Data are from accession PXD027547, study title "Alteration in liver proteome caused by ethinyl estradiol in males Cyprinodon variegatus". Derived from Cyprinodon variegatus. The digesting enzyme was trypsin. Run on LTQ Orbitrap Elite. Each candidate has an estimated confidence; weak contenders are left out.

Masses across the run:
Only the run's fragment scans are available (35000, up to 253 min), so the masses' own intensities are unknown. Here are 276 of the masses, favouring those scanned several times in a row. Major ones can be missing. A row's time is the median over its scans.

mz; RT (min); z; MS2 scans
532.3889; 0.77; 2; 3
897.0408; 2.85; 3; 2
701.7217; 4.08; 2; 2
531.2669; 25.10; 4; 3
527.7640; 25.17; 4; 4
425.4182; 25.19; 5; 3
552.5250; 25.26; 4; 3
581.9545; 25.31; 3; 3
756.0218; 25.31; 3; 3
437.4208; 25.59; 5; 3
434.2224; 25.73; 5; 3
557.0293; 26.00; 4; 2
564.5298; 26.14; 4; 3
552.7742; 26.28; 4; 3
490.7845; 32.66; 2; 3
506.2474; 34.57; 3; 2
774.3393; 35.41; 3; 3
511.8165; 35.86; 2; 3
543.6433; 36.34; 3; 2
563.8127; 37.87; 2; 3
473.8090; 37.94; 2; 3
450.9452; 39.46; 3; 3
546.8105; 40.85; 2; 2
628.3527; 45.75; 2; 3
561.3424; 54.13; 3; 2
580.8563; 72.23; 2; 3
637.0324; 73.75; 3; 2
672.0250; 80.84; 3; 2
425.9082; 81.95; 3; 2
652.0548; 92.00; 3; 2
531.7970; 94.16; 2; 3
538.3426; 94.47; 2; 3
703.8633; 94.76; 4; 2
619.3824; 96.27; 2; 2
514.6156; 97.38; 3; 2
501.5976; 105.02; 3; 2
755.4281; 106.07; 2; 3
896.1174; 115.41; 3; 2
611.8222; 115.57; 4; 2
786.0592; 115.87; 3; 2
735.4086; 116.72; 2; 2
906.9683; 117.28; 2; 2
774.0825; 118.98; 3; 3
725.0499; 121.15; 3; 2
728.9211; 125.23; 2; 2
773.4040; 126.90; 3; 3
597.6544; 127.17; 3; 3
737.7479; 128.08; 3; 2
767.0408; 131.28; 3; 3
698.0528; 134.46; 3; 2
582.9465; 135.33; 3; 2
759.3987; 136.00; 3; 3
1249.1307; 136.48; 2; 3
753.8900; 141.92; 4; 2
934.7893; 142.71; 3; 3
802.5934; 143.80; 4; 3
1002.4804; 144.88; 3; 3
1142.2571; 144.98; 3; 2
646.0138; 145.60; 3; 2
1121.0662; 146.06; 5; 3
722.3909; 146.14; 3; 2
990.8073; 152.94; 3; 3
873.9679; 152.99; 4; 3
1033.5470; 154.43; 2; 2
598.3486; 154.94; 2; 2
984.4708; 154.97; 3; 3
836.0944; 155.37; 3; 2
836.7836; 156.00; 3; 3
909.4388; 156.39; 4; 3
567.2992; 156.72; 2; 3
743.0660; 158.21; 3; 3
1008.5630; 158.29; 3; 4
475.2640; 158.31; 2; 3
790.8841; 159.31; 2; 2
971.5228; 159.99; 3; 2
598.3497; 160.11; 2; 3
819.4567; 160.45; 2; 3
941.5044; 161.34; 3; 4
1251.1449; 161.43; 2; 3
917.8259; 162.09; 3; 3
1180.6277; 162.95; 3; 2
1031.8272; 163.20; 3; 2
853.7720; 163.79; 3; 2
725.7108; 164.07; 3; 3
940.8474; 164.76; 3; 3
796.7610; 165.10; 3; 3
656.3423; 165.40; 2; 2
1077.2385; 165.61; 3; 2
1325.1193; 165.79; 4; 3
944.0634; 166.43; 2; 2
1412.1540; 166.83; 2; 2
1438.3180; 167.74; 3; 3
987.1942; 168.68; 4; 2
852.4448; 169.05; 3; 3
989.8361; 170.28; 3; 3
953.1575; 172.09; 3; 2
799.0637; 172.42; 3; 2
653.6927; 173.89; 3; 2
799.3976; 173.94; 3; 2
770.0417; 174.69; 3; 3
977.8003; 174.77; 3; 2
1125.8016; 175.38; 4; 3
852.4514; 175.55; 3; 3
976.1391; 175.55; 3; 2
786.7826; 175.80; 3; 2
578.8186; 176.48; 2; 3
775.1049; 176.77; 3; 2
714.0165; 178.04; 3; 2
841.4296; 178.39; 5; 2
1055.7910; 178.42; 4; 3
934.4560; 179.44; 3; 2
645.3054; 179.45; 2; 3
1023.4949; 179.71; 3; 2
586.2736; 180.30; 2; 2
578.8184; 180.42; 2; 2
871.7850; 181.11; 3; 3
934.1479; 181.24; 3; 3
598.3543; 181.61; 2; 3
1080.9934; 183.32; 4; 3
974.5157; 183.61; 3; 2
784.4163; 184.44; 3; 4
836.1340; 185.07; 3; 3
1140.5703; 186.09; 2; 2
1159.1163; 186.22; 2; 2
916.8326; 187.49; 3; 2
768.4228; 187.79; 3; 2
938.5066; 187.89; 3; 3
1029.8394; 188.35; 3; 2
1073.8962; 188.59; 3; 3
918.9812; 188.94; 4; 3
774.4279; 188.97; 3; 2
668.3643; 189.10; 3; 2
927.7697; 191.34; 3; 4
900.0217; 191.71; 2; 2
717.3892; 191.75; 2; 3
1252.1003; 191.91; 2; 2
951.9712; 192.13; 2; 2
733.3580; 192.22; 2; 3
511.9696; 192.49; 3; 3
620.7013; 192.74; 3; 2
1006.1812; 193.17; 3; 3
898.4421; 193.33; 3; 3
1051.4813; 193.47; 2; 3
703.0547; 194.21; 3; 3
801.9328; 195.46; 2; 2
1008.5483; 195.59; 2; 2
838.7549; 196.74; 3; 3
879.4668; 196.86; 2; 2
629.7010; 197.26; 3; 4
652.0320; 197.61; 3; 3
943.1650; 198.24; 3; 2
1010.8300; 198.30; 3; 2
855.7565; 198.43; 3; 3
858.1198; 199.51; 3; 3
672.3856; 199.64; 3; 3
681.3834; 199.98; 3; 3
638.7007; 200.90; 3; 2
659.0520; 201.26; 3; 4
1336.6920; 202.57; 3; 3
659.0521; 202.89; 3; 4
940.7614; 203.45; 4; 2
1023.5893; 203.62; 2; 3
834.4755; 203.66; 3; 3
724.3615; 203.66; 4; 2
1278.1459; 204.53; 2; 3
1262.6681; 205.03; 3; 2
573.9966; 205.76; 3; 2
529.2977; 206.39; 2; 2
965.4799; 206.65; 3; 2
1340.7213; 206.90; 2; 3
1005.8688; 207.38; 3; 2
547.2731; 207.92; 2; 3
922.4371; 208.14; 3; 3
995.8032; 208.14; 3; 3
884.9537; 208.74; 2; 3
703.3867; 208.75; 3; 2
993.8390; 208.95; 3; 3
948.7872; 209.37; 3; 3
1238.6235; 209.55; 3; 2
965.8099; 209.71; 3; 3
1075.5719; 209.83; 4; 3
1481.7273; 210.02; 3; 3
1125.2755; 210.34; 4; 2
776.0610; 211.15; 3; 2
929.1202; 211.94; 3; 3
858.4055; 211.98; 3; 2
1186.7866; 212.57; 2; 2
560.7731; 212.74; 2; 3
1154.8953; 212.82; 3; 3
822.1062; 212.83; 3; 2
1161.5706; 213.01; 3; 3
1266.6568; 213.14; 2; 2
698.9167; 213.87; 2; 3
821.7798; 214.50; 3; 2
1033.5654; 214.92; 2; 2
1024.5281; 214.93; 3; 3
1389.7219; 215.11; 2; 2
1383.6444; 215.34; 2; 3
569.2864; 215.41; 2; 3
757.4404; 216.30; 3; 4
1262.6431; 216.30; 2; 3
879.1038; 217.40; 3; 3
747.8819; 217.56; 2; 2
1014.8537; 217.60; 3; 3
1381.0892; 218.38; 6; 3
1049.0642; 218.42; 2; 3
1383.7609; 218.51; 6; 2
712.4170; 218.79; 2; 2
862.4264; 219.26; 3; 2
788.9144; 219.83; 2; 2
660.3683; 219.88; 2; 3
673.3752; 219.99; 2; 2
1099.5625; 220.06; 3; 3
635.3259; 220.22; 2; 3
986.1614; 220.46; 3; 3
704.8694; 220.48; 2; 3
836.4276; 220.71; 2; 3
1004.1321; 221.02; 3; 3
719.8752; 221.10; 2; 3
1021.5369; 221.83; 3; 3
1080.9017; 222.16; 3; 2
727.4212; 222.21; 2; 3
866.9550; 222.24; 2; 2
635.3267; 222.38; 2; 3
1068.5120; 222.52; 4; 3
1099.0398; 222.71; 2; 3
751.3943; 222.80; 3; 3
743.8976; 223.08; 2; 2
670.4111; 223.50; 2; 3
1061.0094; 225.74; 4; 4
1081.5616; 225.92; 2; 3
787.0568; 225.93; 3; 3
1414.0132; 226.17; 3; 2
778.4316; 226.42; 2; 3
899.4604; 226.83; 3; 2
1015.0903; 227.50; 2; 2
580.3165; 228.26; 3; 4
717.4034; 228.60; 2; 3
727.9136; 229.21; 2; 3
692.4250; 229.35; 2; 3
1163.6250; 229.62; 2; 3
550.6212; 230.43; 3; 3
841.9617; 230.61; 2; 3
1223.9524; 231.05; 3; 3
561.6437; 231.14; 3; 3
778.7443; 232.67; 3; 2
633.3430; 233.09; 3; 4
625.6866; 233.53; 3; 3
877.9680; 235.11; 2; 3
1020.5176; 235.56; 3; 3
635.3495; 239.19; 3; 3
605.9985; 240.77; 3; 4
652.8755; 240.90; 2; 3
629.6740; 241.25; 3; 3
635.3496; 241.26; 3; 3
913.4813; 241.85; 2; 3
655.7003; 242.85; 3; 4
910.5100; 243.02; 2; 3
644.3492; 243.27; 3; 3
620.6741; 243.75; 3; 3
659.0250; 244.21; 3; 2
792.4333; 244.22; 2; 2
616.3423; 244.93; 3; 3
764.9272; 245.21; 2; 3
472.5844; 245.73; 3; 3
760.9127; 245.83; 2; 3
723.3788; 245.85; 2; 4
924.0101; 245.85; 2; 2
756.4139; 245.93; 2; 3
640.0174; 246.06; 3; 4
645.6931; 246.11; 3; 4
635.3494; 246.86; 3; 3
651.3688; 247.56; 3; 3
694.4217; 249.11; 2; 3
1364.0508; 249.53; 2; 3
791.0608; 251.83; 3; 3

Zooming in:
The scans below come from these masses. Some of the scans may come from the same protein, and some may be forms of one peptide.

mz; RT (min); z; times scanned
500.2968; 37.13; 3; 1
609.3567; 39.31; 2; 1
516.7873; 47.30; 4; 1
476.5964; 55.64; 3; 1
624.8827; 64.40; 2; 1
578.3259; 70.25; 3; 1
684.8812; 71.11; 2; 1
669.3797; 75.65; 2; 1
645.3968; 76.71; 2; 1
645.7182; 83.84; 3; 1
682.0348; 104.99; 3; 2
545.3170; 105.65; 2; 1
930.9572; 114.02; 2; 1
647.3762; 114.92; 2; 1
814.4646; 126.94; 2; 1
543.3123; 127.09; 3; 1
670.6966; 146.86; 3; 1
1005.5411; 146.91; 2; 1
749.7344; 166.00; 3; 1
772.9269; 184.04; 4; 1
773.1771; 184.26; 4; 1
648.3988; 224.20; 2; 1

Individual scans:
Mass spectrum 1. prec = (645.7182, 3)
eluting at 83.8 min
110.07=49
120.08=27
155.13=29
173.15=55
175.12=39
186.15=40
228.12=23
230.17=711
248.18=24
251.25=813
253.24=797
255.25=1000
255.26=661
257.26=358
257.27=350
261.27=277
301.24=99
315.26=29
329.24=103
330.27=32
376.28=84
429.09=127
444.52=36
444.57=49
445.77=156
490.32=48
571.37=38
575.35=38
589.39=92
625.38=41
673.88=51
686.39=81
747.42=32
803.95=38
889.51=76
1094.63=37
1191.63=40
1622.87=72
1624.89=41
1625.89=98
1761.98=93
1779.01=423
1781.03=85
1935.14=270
Candidate: (tmt)-VIEDTK(tmt)SDVNK(tmt)
P(correct): 90%
Close rivals: none found
Annotation: y1+ at 376.28, y2+ at 490.32, y3+ at 589.39, y7++ at 625.38, y9++ at 747.42, y10++ at 803.95, b1+ at 329.24, b3+ at 571.37, b4+ at 686.39, b8++ at 673.88, a1+ at 301.24, precursor+ at 1935.14, intact tag at 230.17

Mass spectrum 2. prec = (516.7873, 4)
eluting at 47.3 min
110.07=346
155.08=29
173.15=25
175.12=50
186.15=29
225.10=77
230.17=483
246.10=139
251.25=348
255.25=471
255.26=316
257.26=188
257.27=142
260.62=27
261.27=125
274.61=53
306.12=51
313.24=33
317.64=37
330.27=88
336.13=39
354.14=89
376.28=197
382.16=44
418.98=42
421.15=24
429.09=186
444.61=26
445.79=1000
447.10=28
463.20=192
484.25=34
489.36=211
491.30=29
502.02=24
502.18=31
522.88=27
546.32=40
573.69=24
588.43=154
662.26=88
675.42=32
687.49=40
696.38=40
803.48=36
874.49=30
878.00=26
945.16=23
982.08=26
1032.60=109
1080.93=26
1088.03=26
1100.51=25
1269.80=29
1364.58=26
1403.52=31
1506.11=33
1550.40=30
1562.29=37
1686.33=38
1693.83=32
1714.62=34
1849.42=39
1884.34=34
Candidate: HSEHGNENDK(tmt)VVLK(tmt)
P(correct): 99%
Close rivals: none found
Annotation: y1+ at 376.28, y2+ at 489.36, y3+ at 588.43, y4+ at 687.49, y5++ at 522.88, b2+ at 225.10, b3+ at 354.14, b4++ at 246.10, b5++ at 274.61, b6+ at 662.26, b3-H2O+ at 336.13, b9-NH3++ at 502.18, immonium H at 110.07, intact tag at 230.17

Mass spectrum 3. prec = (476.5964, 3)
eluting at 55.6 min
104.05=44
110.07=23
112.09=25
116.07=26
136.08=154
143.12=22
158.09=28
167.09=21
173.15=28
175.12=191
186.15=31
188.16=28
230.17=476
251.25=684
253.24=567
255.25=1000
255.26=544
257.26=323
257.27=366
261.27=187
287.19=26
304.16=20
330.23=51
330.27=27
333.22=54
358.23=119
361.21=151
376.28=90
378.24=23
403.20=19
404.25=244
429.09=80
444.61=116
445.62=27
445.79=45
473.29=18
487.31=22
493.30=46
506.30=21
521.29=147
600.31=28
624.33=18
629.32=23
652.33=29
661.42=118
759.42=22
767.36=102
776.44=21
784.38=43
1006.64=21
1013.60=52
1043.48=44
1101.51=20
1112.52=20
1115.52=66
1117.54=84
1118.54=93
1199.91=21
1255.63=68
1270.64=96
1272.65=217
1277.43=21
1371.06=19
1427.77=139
Candidate: (tmt)-GAYMDK(tmt)ER
P(correct): 90%
Close rivals: none found
Annotation: y1+ at 175.12, y2+ at 304.16, y3+ at 661.42, y4+ at 776.44, b1+ at 287.19, b2+ at 358.23, b3+ at 521.29, b4+ at 652.33, b5+ at 767.36, y1-NH3+ at 158.09, y4-NH3+ at 759.42, a2+ at 330.23, a3+ at 493.30, precursor+ at 1427.77, immonium M at 104.05, immonium R-NH3 at 112.09, immonium Y at 136.08, intact tag at 230.17

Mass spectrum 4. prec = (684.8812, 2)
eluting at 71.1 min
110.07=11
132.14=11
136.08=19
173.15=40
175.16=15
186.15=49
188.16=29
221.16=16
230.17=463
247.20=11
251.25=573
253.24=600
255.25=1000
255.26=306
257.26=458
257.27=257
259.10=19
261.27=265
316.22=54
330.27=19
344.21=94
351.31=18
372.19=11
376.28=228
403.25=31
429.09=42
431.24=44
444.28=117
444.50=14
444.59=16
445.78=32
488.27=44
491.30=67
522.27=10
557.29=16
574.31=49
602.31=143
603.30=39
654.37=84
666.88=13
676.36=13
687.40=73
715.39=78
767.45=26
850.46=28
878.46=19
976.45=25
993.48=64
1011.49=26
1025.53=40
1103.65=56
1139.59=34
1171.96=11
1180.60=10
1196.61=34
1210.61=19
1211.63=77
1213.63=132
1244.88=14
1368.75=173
Candidate: (tmt)-NSGNLYDK(tmt)
P(correct): 99%
Close rivals: none found
Annotation: y1+ at 376.28, y2+ at 491.30, y3+ at 654.37, y4+ at 767.45, b1+ at 344.21, b2+ at 431.24, b3+ at 488.27, b4+ at 602.31, b5+ at 715.39, b6+ at 878.46, b7+ at 993.48, b7-NH3+ at 976.45, a1+ at 316.22, a2+ at 403.25, a4+ at 574.31, a5+ at 687.40, a6+ at 850.46, precursor-NH3++ at 676.36, precursor+ at 1368.75, immonium Y at 136.08, intact tag at 230.17

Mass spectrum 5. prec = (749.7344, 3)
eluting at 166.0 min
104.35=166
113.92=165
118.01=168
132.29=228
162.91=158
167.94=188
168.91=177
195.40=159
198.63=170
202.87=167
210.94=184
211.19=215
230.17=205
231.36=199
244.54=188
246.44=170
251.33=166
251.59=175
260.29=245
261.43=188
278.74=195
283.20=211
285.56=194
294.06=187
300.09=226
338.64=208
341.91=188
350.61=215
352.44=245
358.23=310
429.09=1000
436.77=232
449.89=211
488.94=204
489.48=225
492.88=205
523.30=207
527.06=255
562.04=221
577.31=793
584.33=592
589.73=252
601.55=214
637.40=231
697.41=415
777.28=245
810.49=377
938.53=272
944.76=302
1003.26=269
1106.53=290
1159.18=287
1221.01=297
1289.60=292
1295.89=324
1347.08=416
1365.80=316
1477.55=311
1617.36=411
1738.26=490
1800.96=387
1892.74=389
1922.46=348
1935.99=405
Candidate: (tmt)-QPELLPASLTFEDPSAFR
P(correct): 75%
Close rivals: none found
Annotation: y5+ at 577.31, b1+ at 358.23, b3+ at 584.33, b4+ at 697.41, b5+ at 810.49, intact tag at 230.17

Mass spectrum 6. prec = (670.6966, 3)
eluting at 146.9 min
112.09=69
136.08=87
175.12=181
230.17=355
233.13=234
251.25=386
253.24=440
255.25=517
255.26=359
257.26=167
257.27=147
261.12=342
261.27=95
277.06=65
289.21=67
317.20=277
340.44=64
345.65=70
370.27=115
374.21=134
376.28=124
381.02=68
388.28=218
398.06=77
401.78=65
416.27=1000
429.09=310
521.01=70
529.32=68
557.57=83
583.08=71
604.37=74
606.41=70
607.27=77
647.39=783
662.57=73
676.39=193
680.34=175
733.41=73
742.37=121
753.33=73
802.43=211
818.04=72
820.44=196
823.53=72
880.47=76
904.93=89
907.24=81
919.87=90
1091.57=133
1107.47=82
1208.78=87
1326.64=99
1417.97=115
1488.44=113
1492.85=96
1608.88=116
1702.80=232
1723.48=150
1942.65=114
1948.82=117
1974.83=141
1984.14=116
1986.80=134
Candidate: (tmt)-SVPYGSVDDTLPYLVR
P(correct): 99%
Close rivals: none found
Annotation: y1+ at 175.12, y5+ at 647.39, y9+ at 1091.57, b1+ at 317.20, b2+ at 416.27, b4+ at 676.39, b5+ at 733.41, b6+ at 820.44, b6-H2O+ at 802.43, a1+ at 289.21, a2+ at 388.28, int LPY at 374.21, immonium R-NH3 at 112.09, immonium Y at 136.08, intact tag at 230.17

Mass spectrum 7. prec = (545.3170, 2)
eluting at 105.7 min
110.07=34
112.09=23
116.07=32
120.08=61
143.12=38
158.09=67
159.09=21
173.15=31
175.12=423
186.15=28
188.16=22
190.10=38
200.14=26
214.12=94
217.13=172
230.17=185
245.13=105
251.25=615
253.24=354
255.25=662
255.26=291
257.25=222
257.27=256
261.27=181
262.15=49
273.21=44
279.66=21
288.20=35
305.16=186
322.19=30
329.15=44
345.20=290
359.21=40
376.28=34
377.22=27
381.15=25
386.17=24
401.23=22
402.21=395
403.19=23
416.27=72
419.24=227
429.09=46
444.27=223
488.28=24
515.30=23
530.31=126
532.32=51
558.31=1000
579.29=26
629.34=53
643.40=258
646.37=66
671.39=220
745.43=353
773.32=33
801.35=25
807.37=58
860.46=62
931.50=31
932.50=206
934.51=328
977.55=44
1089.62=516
Candidate: (tmt)-DVNIPFR
P(correct): 99%
Close rivals: none found
Annotation: y1+ at 175.12, y2+ at 322.19, y3+ at 419.24, y4+ at 532.32, y5+ at 646.37, y6+ at 745.43, b1+ at 345.20, b2+ at 444.27, b3+ at 558.31, b4+ at 671.39, y1-NH3+ at 158.09, y2-NH3+ at 305.16, y3-H2O+ at 401.23, y3-NH3+ at 402.21, y4-NH3+ at 515.30, y5-NH3+ at 629.34, a2+ at 416.27, a3+ at 530.31, a4+ at 643.40, precursor+ at 1089.62, int VN at 214.12, int PF-CO at 217.13, int PF at 245.13, immonium R-NH3 at 112.09, immonium F at 120.08, intact tag at 230.17

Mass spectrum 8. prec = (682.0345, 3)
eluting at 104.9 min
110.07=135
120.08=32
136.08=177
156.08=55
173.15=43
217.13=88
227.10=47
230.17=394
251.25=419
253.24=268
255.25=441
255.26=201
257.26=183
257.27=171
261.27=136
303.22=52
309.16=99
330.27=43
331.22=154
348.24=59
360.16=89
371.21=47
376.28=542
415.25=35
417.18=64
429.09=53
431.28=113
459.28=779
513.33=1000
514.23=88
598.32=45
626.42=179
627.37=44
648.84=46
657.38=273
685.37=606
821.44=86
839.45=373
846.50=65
Candidate: (tmt)-TQPEPGPFDGYIHK(tmt)
P(correct): 99%
Close rivals: none found
Annotation: y1+ at 376.28, y2+ at 513.33, y3+ at 626.42, y5+ at 846.50, b1+ at 331.22, b2+ at 459.28, b4+ at 685.37, b6+ at 839.45, b6-H2O+ at 821.44, a1+ at 303.22, a2+ at 431.28, a4+ at 657.38, int PE at 227.10, int PFD at 360.16, int GPFD at 417.18, int PGPFD at 514.23, immonium H at 110.07, immonium F at 120.08, immonium Y at 136.08, intact tag at 230.17

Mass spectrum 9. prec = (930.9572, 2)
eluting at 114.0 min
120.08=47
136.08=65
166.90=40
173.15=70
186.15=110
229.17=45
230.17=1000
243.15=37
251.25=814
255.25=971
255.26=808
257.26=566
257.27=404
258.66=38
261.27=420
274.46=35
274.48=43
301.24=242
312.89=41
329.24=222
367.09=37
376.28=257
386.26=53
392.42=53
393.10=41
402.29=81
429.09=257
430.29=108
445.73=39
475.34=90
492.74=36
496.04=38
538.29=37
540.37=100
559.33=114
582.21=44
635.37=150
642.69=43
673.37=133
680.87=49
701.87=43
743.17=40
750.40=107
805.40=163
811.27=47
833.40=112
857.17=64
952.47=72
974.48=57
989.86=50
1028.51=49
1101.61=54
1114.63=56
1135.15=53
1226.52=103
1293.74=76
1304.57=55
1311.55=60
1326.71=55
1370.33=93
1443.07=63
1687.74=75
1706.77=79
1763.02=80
Candidate: (tmt)-VTENC(cam)FMDC(cam)VK(tmt)
P(correct): 99%
Close rivals: none found
Annotation: y1+ at 376.28, y2+ at 475.34, y3+ at 635.37, y4+ at 750.40, y6+ at 1028.51, b1+ at 329.24, b2+ at 430.29, b3+ at 559.33, b4+ at 673.37, b5+ at 833.40, b8+ at 1226.52, a1+ at 301.24, a2+ at 402.29, a5+ at 805.40, immonium F at 120.08, intact tag at 230.17

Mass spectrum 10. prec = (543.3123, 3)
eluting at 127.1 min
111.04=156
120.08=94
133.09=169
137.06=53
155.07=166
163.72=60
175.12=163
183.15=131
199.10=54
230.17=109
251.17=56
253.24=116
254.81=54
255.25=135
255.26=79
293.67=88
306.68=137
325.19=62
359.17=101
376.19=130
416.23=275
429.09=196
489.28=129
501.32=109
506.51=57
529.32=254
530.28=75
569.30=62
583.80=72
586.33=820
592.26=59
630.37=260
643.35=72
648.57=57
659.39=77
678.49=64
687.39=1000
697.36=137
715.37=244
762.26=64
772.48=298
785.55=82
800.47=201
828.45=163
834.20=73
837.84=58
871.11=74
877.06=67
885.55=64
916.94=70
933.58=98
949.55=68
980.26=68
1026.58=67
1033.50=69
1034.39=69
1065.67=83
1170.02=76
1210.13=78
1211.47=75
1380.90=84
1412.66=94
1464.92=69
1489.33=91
Candidate: (tmt)-EGITGLIEPINSR
P(correct): 99%
Close rivals: none found
Annotation: y1+ at 175.12, y3+ at 376.19, y4+ at 489.28, y5+ at 586.33, y5++ at 293.67, y6+ at 715.37, y7+ at 828.45, b2+ at 416.23, b3+ at 529.32, b4+ at 630.37, b5+ at 687.39, b6+ at 800.47, y3-NH3+ at 359.17, y5-NH3+ at 569.30, y6-H2O+ at 697.36, a3+ at 501.32, a5+ at 659.39, a6+ at 772.48, int PIN at 325.19, intact tag at 230.17

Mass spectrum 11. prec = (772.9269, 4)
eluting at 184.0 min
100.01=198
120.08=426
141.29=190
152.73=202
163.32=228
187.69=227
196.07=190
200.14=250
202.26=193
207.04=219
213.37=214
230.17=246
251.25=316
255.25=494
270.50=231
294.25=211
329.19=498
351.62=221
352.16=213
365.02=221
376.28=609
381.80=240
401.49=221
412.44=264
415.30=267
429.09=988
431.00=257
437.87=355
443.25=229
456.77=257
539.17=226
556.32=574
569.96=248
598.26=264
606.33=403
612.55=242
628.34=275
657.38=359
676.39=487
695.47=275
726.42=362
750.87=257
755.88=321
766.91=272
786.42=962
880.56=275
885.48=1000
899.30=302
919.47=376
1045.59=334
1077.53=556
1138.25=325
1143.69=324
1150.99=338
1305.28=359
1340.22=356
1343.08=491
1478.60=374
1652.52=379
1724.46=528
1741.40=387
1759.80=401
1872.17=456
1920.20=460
Candidate: (tmt)-EAAGVEVVLLNTPAGDLQAGDLGLGAVPGR
P(correct): 60%
Close rivals: none found
Annotation: y3+ at 329.19, y6+ at 556.32, y8+ at 726.42, b5+ at 657.38, b6+ at 786.42, b7+ at 885.48, intact tag at 230.17

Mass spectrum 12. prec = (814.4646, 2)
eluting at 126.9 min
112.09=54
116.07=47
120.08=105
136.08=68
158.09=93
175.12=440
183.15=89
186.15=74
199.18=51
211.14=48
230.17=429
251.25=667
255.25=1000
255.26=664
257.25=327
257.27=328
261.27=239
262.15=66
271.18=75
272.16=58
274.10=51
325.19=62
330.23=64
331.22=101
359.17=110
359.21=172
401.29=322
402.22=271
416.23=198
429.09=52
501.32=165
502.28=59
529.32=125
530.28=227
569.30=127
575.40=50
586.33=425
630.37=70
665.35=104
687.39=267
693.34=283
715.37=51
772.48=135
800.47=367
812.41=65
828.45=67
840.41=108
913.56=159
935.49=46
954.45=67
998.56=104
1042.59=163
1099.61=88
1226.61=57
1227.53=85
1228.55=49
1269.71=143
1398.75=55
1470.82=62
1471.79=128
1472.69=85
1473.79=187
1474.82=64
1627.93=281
Same neutral mass as scan 10, in a different charge state and at about the same time. Shared peaks include scan 10's b3+, b4+, b5+, b6+, y1+, y5+, y6+ and y7+.
Candidate: (tmt)-EGITGLIEPINSR
P(correct): 99%
Close rivals: none found
Annotation: y1+ at 175.12, y2+ at 262.15, y5+ at 586.33, y6+ at 715.37, y7+ at 828.45, y9+ at 998.56, y10+ at 1099.61, y12+ at 1269.71, b1+ at 359.21, b2+ at 416.23, b3+ at 529.32, b4+ at 630.37, b5+ at 687.39, b6+ at 800.47, b7+ at 913.56, b8+ at 1042.59, y1-NH3+ at 158.09, y3-NH3+ at 359.17, y5-NH3+ at 569.30, a1+ at 331.22, a3+ at 501.32, a6+ at 772.48, precursor+ at 1627.93, int GIT at 272.16, int PIN at 325.19, immonium R-NH3 at 112.09, intact tag at 230.17

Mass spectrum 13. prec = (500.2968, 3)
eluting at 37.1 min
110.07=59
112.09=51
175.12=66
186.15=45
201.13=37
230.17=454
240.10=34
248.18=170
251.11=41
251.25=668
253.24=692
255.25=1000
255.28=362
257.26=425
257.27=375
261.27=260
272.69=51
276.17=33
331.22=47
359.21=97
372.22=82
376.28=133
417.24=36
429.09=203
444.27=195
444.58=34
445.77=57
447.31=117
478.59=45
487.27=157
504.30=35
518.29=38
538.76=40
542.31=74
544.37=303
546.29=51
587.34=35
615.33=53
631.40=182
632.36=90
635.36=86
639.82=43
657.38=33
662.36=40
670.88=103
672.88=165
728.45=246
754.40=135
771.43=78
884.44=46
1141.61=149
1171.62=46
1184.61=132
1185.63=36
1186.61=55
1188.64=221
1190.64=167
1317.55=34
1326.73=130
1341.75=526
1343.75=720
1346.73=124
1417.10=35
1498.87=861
Candidate: (tmt)-EQQRPSPAK(tmt)
P(correct): 90%
Close rivals: none found
Annotation: y1+ at 376.28, y2+ at 447.31, y3+ at 544.37, y3++ at 272.69, y4+ at 631.40, y5+ at 728.45, b1+ at 359.21, b2+ at 487.27, b3+ at 615.33, b4+ at 771.43, b4-NH3+ at 754.40, a1+ at 331.22, a3+ at 587.34, precursor+ at 1498.87, immonium R-NH3 at 112.09, intact tag at 230.17

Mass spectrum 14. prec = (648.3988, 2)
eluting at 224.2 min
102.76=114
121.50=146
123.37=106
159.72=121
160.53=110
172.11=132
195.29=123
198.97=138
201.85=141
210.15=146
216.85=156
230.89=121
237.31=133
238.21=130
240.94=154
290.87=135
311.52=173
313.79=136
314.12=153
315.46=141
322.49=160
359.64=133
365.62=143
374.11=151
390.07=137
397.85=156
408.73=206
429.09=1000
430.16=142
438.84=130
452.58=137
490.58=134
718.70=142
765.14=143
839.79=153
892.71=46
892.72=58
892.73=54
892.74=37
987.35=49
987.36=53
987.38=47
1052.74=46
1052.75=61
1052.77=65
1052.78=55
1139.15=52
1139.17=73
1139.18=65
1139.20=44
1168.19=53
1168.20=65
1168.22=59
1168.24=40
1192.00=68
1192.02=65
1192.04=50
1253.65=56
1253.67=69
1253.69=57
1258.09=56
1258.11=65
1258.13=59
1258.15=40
Candidate: unidentified

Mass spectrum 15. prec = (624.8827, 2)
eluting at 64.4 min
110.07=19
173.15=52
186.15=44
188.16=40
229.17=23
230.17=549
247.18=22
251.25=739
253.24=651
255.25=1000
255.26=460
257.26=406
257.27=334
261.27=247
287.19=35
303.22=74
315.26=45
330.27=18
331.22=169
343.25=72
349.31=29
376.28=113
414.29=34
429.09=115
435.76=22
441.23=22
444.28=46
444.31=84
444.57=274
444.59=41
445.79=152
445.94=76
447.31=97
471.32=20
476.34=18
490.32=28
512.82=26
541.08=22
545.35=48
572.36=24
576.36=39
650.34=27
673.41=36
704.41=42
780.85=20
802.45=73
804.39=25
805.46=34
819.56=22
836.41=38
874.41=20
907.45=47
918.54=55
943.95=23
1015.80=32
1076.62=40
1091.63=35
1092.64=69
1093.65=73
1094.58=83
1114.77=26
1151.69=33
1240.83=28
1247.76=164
Candidate: (tmt)-TLTQEAK(tmt)
P(correct): 90%
Close rivals: none found
Annotation: y1+ at 376.28, y2+ at 447.31, y3+ at 576.36, y4+ at 704.41, y5+ at 805.46, y6+ at 918.54, b1+ at 331.22, b2+ at 444.31, b3+ at 545.35, b4+ at 673.41, b5+ at 802.45, a1+ at 303.22, intact tag at 230.17

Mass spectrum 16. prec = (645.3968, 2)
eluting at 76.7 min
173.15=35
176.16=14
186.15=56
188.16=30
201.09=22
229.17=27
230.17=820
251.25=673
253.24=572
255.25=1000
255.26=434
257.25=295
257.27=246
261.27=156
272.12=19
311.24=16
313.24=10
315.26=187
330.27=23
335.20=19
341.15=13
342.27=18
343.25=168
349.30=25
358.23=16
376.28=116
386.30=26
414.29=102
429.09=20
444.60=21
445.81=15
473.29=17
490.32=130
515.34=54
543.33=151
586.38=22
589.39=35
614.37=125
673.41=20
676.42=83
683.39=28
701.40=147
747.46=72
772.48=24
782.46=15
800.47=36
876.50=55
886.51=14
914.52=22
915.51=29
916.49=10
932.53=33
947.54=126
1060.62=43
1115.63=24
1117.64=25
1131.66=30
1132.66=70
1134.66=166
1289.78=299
Candidate: (tmt)-IAEASVNK(tmt)
P(correct): 99%
Close rivals: none found
Annotation: y1+ at 376.28, y2+ at 490.32, y3+ at 589.39, y4+ at 676.42, y5+ at 747.46, y6+ at 876.50, y7+ at 947.54, b1+ at 343.25, b2+ at 414.29, b3+ at 543.33, b4+ at 614.37, b5+ at 701.40, b6+ at 800.47, b7+ at 914.52, y2-NH3+ at 473.29, b5-H2O+ at 683.39, b6-H2O+ at 782.46, a1+ at 315.26, a2+ at 386.30, a3+ at 515.34, a4+ at 586.38, a5+ at 673.41, a6+ at 772.48, a7+ at 886.51, precursor+ at 1289.78, int AEA at 272.12, intact tag at 230.17

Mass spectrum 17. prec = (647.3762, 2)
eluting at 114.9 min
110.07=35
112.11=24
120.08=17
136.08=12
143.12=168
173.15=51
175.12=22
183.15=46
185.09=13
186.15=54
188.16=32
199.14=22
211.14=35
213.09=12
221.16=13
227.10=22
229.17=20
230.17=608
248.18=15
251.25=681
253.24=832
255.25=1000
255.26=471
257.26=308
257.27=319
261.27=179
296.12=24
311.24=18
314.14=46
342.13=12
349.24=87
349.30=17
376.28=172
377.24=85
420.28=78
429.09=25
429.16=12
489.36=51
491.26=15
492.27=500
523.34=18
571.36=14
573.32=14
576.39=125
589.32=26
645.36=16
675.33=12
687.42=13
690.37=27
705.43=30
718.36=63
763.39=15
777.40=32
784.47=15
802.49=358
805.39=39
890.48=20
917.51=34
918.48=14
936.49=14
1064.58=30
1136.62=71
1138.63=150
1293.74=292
Candidate: (tmt)-FDPESLK(tmt)
P(correct): 99%
Close rivals: none found
Annotation: y1+ at 376.28, y2+ at 489.36, y3+ at 576.39, y4+ at 705.43, y5+ at 802.49, y6+ at 917.51, b1+ at 377.24, b2+ at 492.27, b3+ at 589.32, b4+ at 718.36, b5+ at 805.39, b6+ at 918.48, y4-H2O+ at 687.42, y5-H2O+ at 784.47, a1+ at 349.24, a4+ at 690.37, a5+ at 777.40, a6+ at 890.48, precursor+ at 1293.74, int PES-H2O at 296.12, int PES at 314.14, int DPE at 342.13, int DPES at 429.16, immonium F at 120.08, intact tag at 230.17

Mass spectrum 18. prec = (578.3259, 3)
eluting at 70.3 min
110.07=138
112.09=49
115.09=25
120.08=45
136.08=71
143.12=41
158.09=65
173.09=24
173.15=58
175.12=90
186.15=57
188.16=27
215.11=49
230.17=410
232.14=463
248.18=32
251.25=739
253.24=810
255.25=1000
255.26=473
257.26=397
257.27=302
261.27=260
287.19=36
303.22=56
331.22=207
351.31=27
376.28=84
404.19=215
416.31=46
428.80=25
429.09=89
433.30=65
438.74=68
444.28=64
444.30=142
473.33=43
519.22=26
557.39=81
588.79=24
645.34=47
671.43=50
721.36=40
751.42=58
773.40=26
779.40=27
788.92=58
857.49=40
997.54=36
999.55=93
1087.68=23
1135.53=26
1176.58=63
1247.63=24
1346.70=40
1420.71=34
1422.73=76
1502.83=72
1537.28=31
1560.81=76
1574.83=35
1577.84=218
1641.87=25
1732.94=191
Candidate: (tmt)-TIINADK(tmt)DGDGR
P(correct): 99%
Close rivals: none found
Annotation: y1+ at 175.12, y2+ at 232.14, y4+ at 404.19, y5+ at 519.22, y6++ at 438.74, y9+ at 1176.58, y9++ at 588.79, y10++ at 645.34, b1+ at 331.22, b2+ at 444.30, b3+ at 557.39, b4+ at 671.43, b6+ at 857.49, b10++ at 751.42, y1-NH3+ at 158.09, y2-NH3+ at 215.11, a1+ at 303.22, a2+ at 416.31, immonium R-NH3 at 112.09, intact tag at 230.17

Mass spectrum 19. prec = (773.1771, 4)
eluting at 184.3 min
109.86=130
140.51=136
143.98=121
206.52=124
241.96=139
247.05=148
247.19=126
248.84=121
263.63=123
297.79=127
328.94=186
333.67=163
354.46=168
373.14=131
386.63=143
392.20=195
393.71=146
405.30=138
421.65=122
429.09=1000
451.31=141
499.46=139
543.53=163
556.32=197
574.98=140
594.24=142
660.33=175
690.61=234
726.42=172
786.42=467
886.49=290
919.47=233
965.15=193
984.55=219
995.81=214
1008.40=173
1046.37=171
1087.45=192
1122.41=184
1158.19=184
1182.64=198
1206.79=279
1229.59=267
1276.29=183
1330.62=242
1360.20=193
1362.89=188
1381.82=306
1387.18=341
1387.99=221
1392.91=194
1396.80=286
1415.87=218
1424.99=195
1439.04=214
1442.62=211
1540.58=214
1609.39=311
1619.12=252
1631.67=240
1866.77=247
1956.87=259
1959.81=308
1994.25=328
Candidate: (tmt)-EAAGVEVVLLNTPAGDLQAGDLGLGAVPGR selected as M+1
P(correct): 55%
Close rivals: none found
Annotation: y6+ at 556.32, y8+ at 726.42, b6+ at 786.42, b8+ at 984.55

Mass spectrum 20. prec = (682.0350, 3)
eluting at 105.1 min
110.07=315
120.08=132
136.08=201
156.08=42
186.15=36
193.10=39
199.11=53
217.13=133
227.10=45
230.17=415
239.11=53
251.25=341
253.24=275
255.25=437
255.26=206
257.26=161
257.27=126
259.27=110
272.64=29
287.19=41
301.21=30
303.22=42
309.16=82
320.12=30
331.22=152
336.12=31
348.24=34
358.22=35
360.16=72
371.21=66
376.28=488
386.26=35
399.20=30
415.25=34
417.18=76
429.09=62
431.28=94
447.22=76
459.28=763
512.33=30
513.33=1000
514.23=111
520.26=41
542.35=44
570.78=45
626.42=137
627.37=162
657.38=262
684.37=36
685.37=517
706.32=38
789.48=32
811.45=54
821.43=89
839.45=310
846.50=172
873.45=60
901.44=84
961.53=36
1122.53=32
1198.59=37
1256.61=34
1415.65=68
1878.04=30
The same precursor as scan 8 and at about the same time. The peaks in common include that scan's b1+, b2+, b4+, b6+, y1+, y2+, y3+ and y5+.
Candidate: (tmt)-TQPEPGPFDGYIHK(tmt)
P(correct): 99%
Close rivals: none found
Annotation: y1+ at 376.28, y2+ at 513.33, y3+ at 626.42, y4+ at 789.48, y5+ at 846.50, y6+ at 961.53, b1+ at 331.22, b2+ at 459.28, b4+ at 685.37, b6+ at 839.45, b9+ at 1198.59, b6-H2O+ at 821.43, a1+ at 303.22, a2+ at 431.28, a4+ at 657.38, a6+ at 811.45, int PE-CO at 199.11, int PE at 227.10, int FDG at 320.12, int DGY at 336.12, int PFD at 360.16, int PGPF at 399.20, int GPFD at 417.18, int PGPFD at 514.23, immonium H at 110.07, immonium F at 120.08, immonium Y at 136.08, intact tag at 230.17

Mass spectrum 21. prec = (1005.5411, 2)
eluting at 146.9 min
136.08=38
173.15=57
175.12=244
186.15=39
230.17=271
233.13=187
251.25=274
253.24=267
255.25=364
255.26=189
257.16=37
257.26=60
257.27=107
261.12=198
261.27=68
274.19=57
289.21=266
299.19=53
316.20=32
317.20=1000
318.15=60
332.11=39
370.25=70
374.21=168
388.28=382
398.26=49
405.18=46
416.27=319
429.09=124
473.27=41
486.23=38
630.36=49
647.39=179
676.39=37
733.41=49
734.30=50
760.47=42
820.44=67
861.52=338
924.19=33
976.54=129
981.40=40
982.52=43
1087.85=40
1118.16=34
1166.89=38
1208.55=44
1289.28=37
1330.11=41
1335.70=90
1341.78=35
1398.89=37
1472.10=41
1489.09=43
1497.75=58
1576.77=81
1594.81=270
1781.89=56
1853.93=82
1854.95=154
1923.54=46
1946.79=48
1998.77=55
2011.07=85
Same neutral mass as scan 6, in a different charge state and at about the same time. Shared peaks include that scan's b1+, b2+, b4+, b5+, b6+, y1+ and y5+.
Candidate: (tmt)-SVPYGSVDDTLPYLVR
P(correct): 99%
Close rivals: none found
Annotation: y1+ at 175.12, y2+ at 274.19, y5+ at 647.39, y6+ at 760.47, y7+ at 861.52, y8+ at 976.54, y13+ at 1497.75, y14+ at 1594.81, b1+ at 317.20, b2+ at 416.27, b4+ at 676.39, b5+ at 733.41, b6+ at 820.44, y2-NH3+ at 257.16, y3-NH3+ at 370.25, y5-NH3+ at 630.36, b2-H2O+ at 398.26, a1+ at 289.21, a2+ at 388.28, int PY-CO at 233.13, int PY at 261.12, int PYG at 318.15, int DDT at 332.11, int LPY at 374.21, int PYGS at 405.18, int PYLV at 473.27, immonium Y at 136.08, intact tag at 230.17

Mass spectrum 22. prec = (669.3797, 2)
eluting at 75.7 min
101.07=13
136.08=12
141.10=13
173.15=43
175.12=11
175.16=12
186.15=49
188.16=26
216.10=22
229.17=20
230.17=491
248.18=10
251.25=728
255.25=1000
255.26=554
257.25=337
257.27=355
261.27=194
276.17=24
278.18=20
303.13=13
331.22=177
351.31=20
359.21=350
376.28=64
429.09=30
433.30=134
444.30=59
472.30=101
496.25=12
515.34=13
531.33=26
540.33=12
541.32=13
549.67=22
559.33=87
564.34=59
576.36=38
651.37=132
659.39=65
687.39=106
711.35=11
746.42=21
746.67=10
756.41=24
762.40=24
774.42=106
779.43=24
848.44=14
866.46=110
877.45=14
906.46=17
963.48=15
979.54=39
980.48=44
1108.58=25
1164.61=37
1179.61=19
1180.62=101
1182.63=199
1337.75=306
Candidate: (tmt)-EISQSMGK(tmt)
P(correct): 99%
Close rivals: none found
Annotation: y1+ at 376.28, y2+ at 433.30, y3+ at 564.34, y4+ at 651.37, y5+ at 779.43, y6+ at 866.46, y7+ at 979.54, b1+ at 359.21, b2+ at 472.30, b3+ at 559.33, b4+ at 687.39, b5+ at 774.42, y5-NH3+ at 762.40, b3-H2O+ at 541.32, b5-H2O+ at 756.41, a1+ at 331.22, a2+ at 444.30, a3+ at 531.33, a4+ at 659.39, a5+ at 746.42, precursor+ at 1337.75, int SQS at 303.13, immonium Q at 101.07, intact tag at 230.17

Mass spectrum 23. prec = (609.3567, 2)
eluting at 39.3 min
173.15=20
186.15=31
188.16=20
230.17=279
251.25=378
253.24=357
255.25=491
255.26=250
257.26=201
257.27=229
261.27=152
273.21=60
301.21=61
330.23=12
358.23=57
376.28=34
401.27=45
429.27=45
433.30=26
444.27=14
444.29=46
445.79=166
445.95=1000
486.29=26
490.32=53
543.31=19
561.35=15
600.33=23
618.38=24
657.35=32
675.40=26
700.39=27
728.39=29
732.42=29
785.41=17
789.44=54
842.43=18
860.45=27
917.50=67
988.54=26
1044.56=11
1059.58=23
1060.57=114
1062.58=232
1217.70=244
Candidate: (tmt)-AGAGGGGAGGK(tmt)
P(correct): 99%
Close rivals: none found
Annotation: y1+ at 376.28, y2+ at 433.30, y3+ at 490.32, y4+ at 561.35, y5+ at 618.38, y6+ at 675.40, y7+ at 732.42, y8+ at 789.44, y10+ at 917.50, b1+ at 301.21, b2+ at 358.23, b3+ at 429.27, b4+ at 486.29, b5+ at 543.31, b6+ at 600.33, b7+ at 657.35, b8+ at 728.39, b9+ at 785.41, b10+ at 842.43, a1+ at 273.21, a2+ at 330.23, a3+ at 401.27, a8+ at 700.39, precursor+ at 1217.70, intact tag at 230.17

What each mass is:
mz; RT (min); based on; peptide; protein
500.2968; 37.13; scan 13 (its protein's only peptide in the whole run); (tmt)-EQQRPSPAK(tmt); Cytoplasmic 60S subunit biogenesis factor ZNF622 (A0A3Q2CSL2) (rests on one peptide)
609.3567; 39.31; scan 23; (tmt)-AGAGGGGAGGK(tmt); Dolichyl-diphosphooligosaccharide--protein glycosyltransferase subunit STT3B (A0A3Q2G7D5)
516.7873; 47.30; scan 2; HSEHGNENDK(tmt)VVLK(tmt); Basigin (A0A3Q2FJP5)
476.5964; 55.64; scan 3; (tmt)-GAYMDK(tmt)ER; Proline dehydrogenase (A0A3Q2GC45)
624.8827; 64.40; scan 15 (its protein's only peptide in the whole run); (tmt)-TLTQEAK(tmt); Dpy-19-like 1, like (H. sapiens) (A0A3Q2EDF3) (rests on one peptide)
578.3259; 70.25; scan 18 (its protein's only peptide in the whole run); (tmt)-TIINADK(tmt)DGDGR; PPP3R1 (rests on one peptide)
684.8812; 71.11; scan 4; (tmt)-NSGNLYDK(tmt); Dolichyl-diphosphooligosaccharide--protein glycosyltransferase subunit STT3B (A0A3Q2G7D5)
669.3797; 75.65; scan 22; (tmt)-EISQSMGK(tmt); Proline dehydrogenase (A0A3Q2GC45)
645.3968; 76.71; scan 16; (tmt)-IAEASVNK(tmt); Proline dehydrogenase (A0A3Q2GC45)
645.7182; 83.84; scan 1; (tmt)-VIEDTK(tmt)SDVNK(tmt); Basigin (A0A3Q2FJP5)
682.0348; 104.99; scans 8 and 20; (tmt)-TQPEPGPFDGYIHK(tmt); Sulfotransferase (A0A3Q2E8V0)
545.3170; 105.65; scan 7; (tmt)-DVNIPFR; Sulfotransferase (A0A3Q2E8V0)
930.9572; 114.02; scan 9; (tmt)-VTENC(cam)FMDC(cam)VK(tmt); Mitochondrial import inner membrane translocase subunit (A0A3Q2CLT9)
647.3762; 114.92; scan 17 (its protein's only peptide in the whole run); (tmt)-FDPESLK(tmt); Hydroxysteroid (11-beta) dehydrogenase 1-like a (A0A3Q2EB23) (rests on one peptide)
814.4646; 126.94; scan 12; (tmt)-EGITGLIEPINSR; Putative hydroxypyruvate isomerase (A0A3Q2DPR6)
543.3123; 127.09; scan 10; (tmt)-EGITGLIEPINSR; Putative hydroxypyruvate isomerase (A0A3Q2DPR6)
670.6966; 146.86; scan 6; (tmt)-SVPYGSVDDTLPYLVR; Proline dehydrogenase (A0A3Q2GC45)
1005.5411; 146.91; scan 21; (tmt)-SVPYGSVDDTLPYLVR; Proline dehydrogenase (A0A3Q2GC45)
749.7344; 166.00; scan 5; (tmt)-QPELLPASLTFEDPSAFR (uncertain); Proline dehydrogenase (A0A3Q2GC45), if the peptide is right
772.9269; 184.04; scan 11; (tmt)-EAAGVEVVLLNTPAGDLQAGDLGLGAVPGR (uncertain); Putative hydroxypyruvate isomerase (A0A3Q2DPR6), if the peptide is right
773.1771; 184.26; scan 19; (tmt)-EAAGVEVVLLNTPAGDLQAGDLGLGAVPGR selected as M+1 (uncertain); Putative hydroxypyruvate isomerase (A0A3Q2DPR6), if the peptide is right
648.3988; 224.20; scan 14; not assigned; -

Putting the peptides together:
- Scans 1 and 2: 2 peptides of Basigin (A0A3Q2FJP5). These scans cover residues 179-189 and 234-247 of its 392 residues.
- Scans 3, 6, 16, 21 and 22: 4 peptides of Proline dehydrogenase (A0A3Q2GC45). These scans cover residues 111-118, 232-239, 309-316 and 414-429 of its 464 residues. Scan 5 may belong here too.
- Scans 4 and 23: 2 peptides of Dolichyl-diphosphooligosaccharide--protein glycosyltransferase subunit STT3B (A0A3Q2G7D5). These scans cover residues 28-38 and 489-496 of its 805 residues.
- Scans 7, 8 and 20: 2 peptides of Sulfotransferase (A0A3Q2E8V0). These scans cover residues 162-175 and 300-306 of its 309 residues.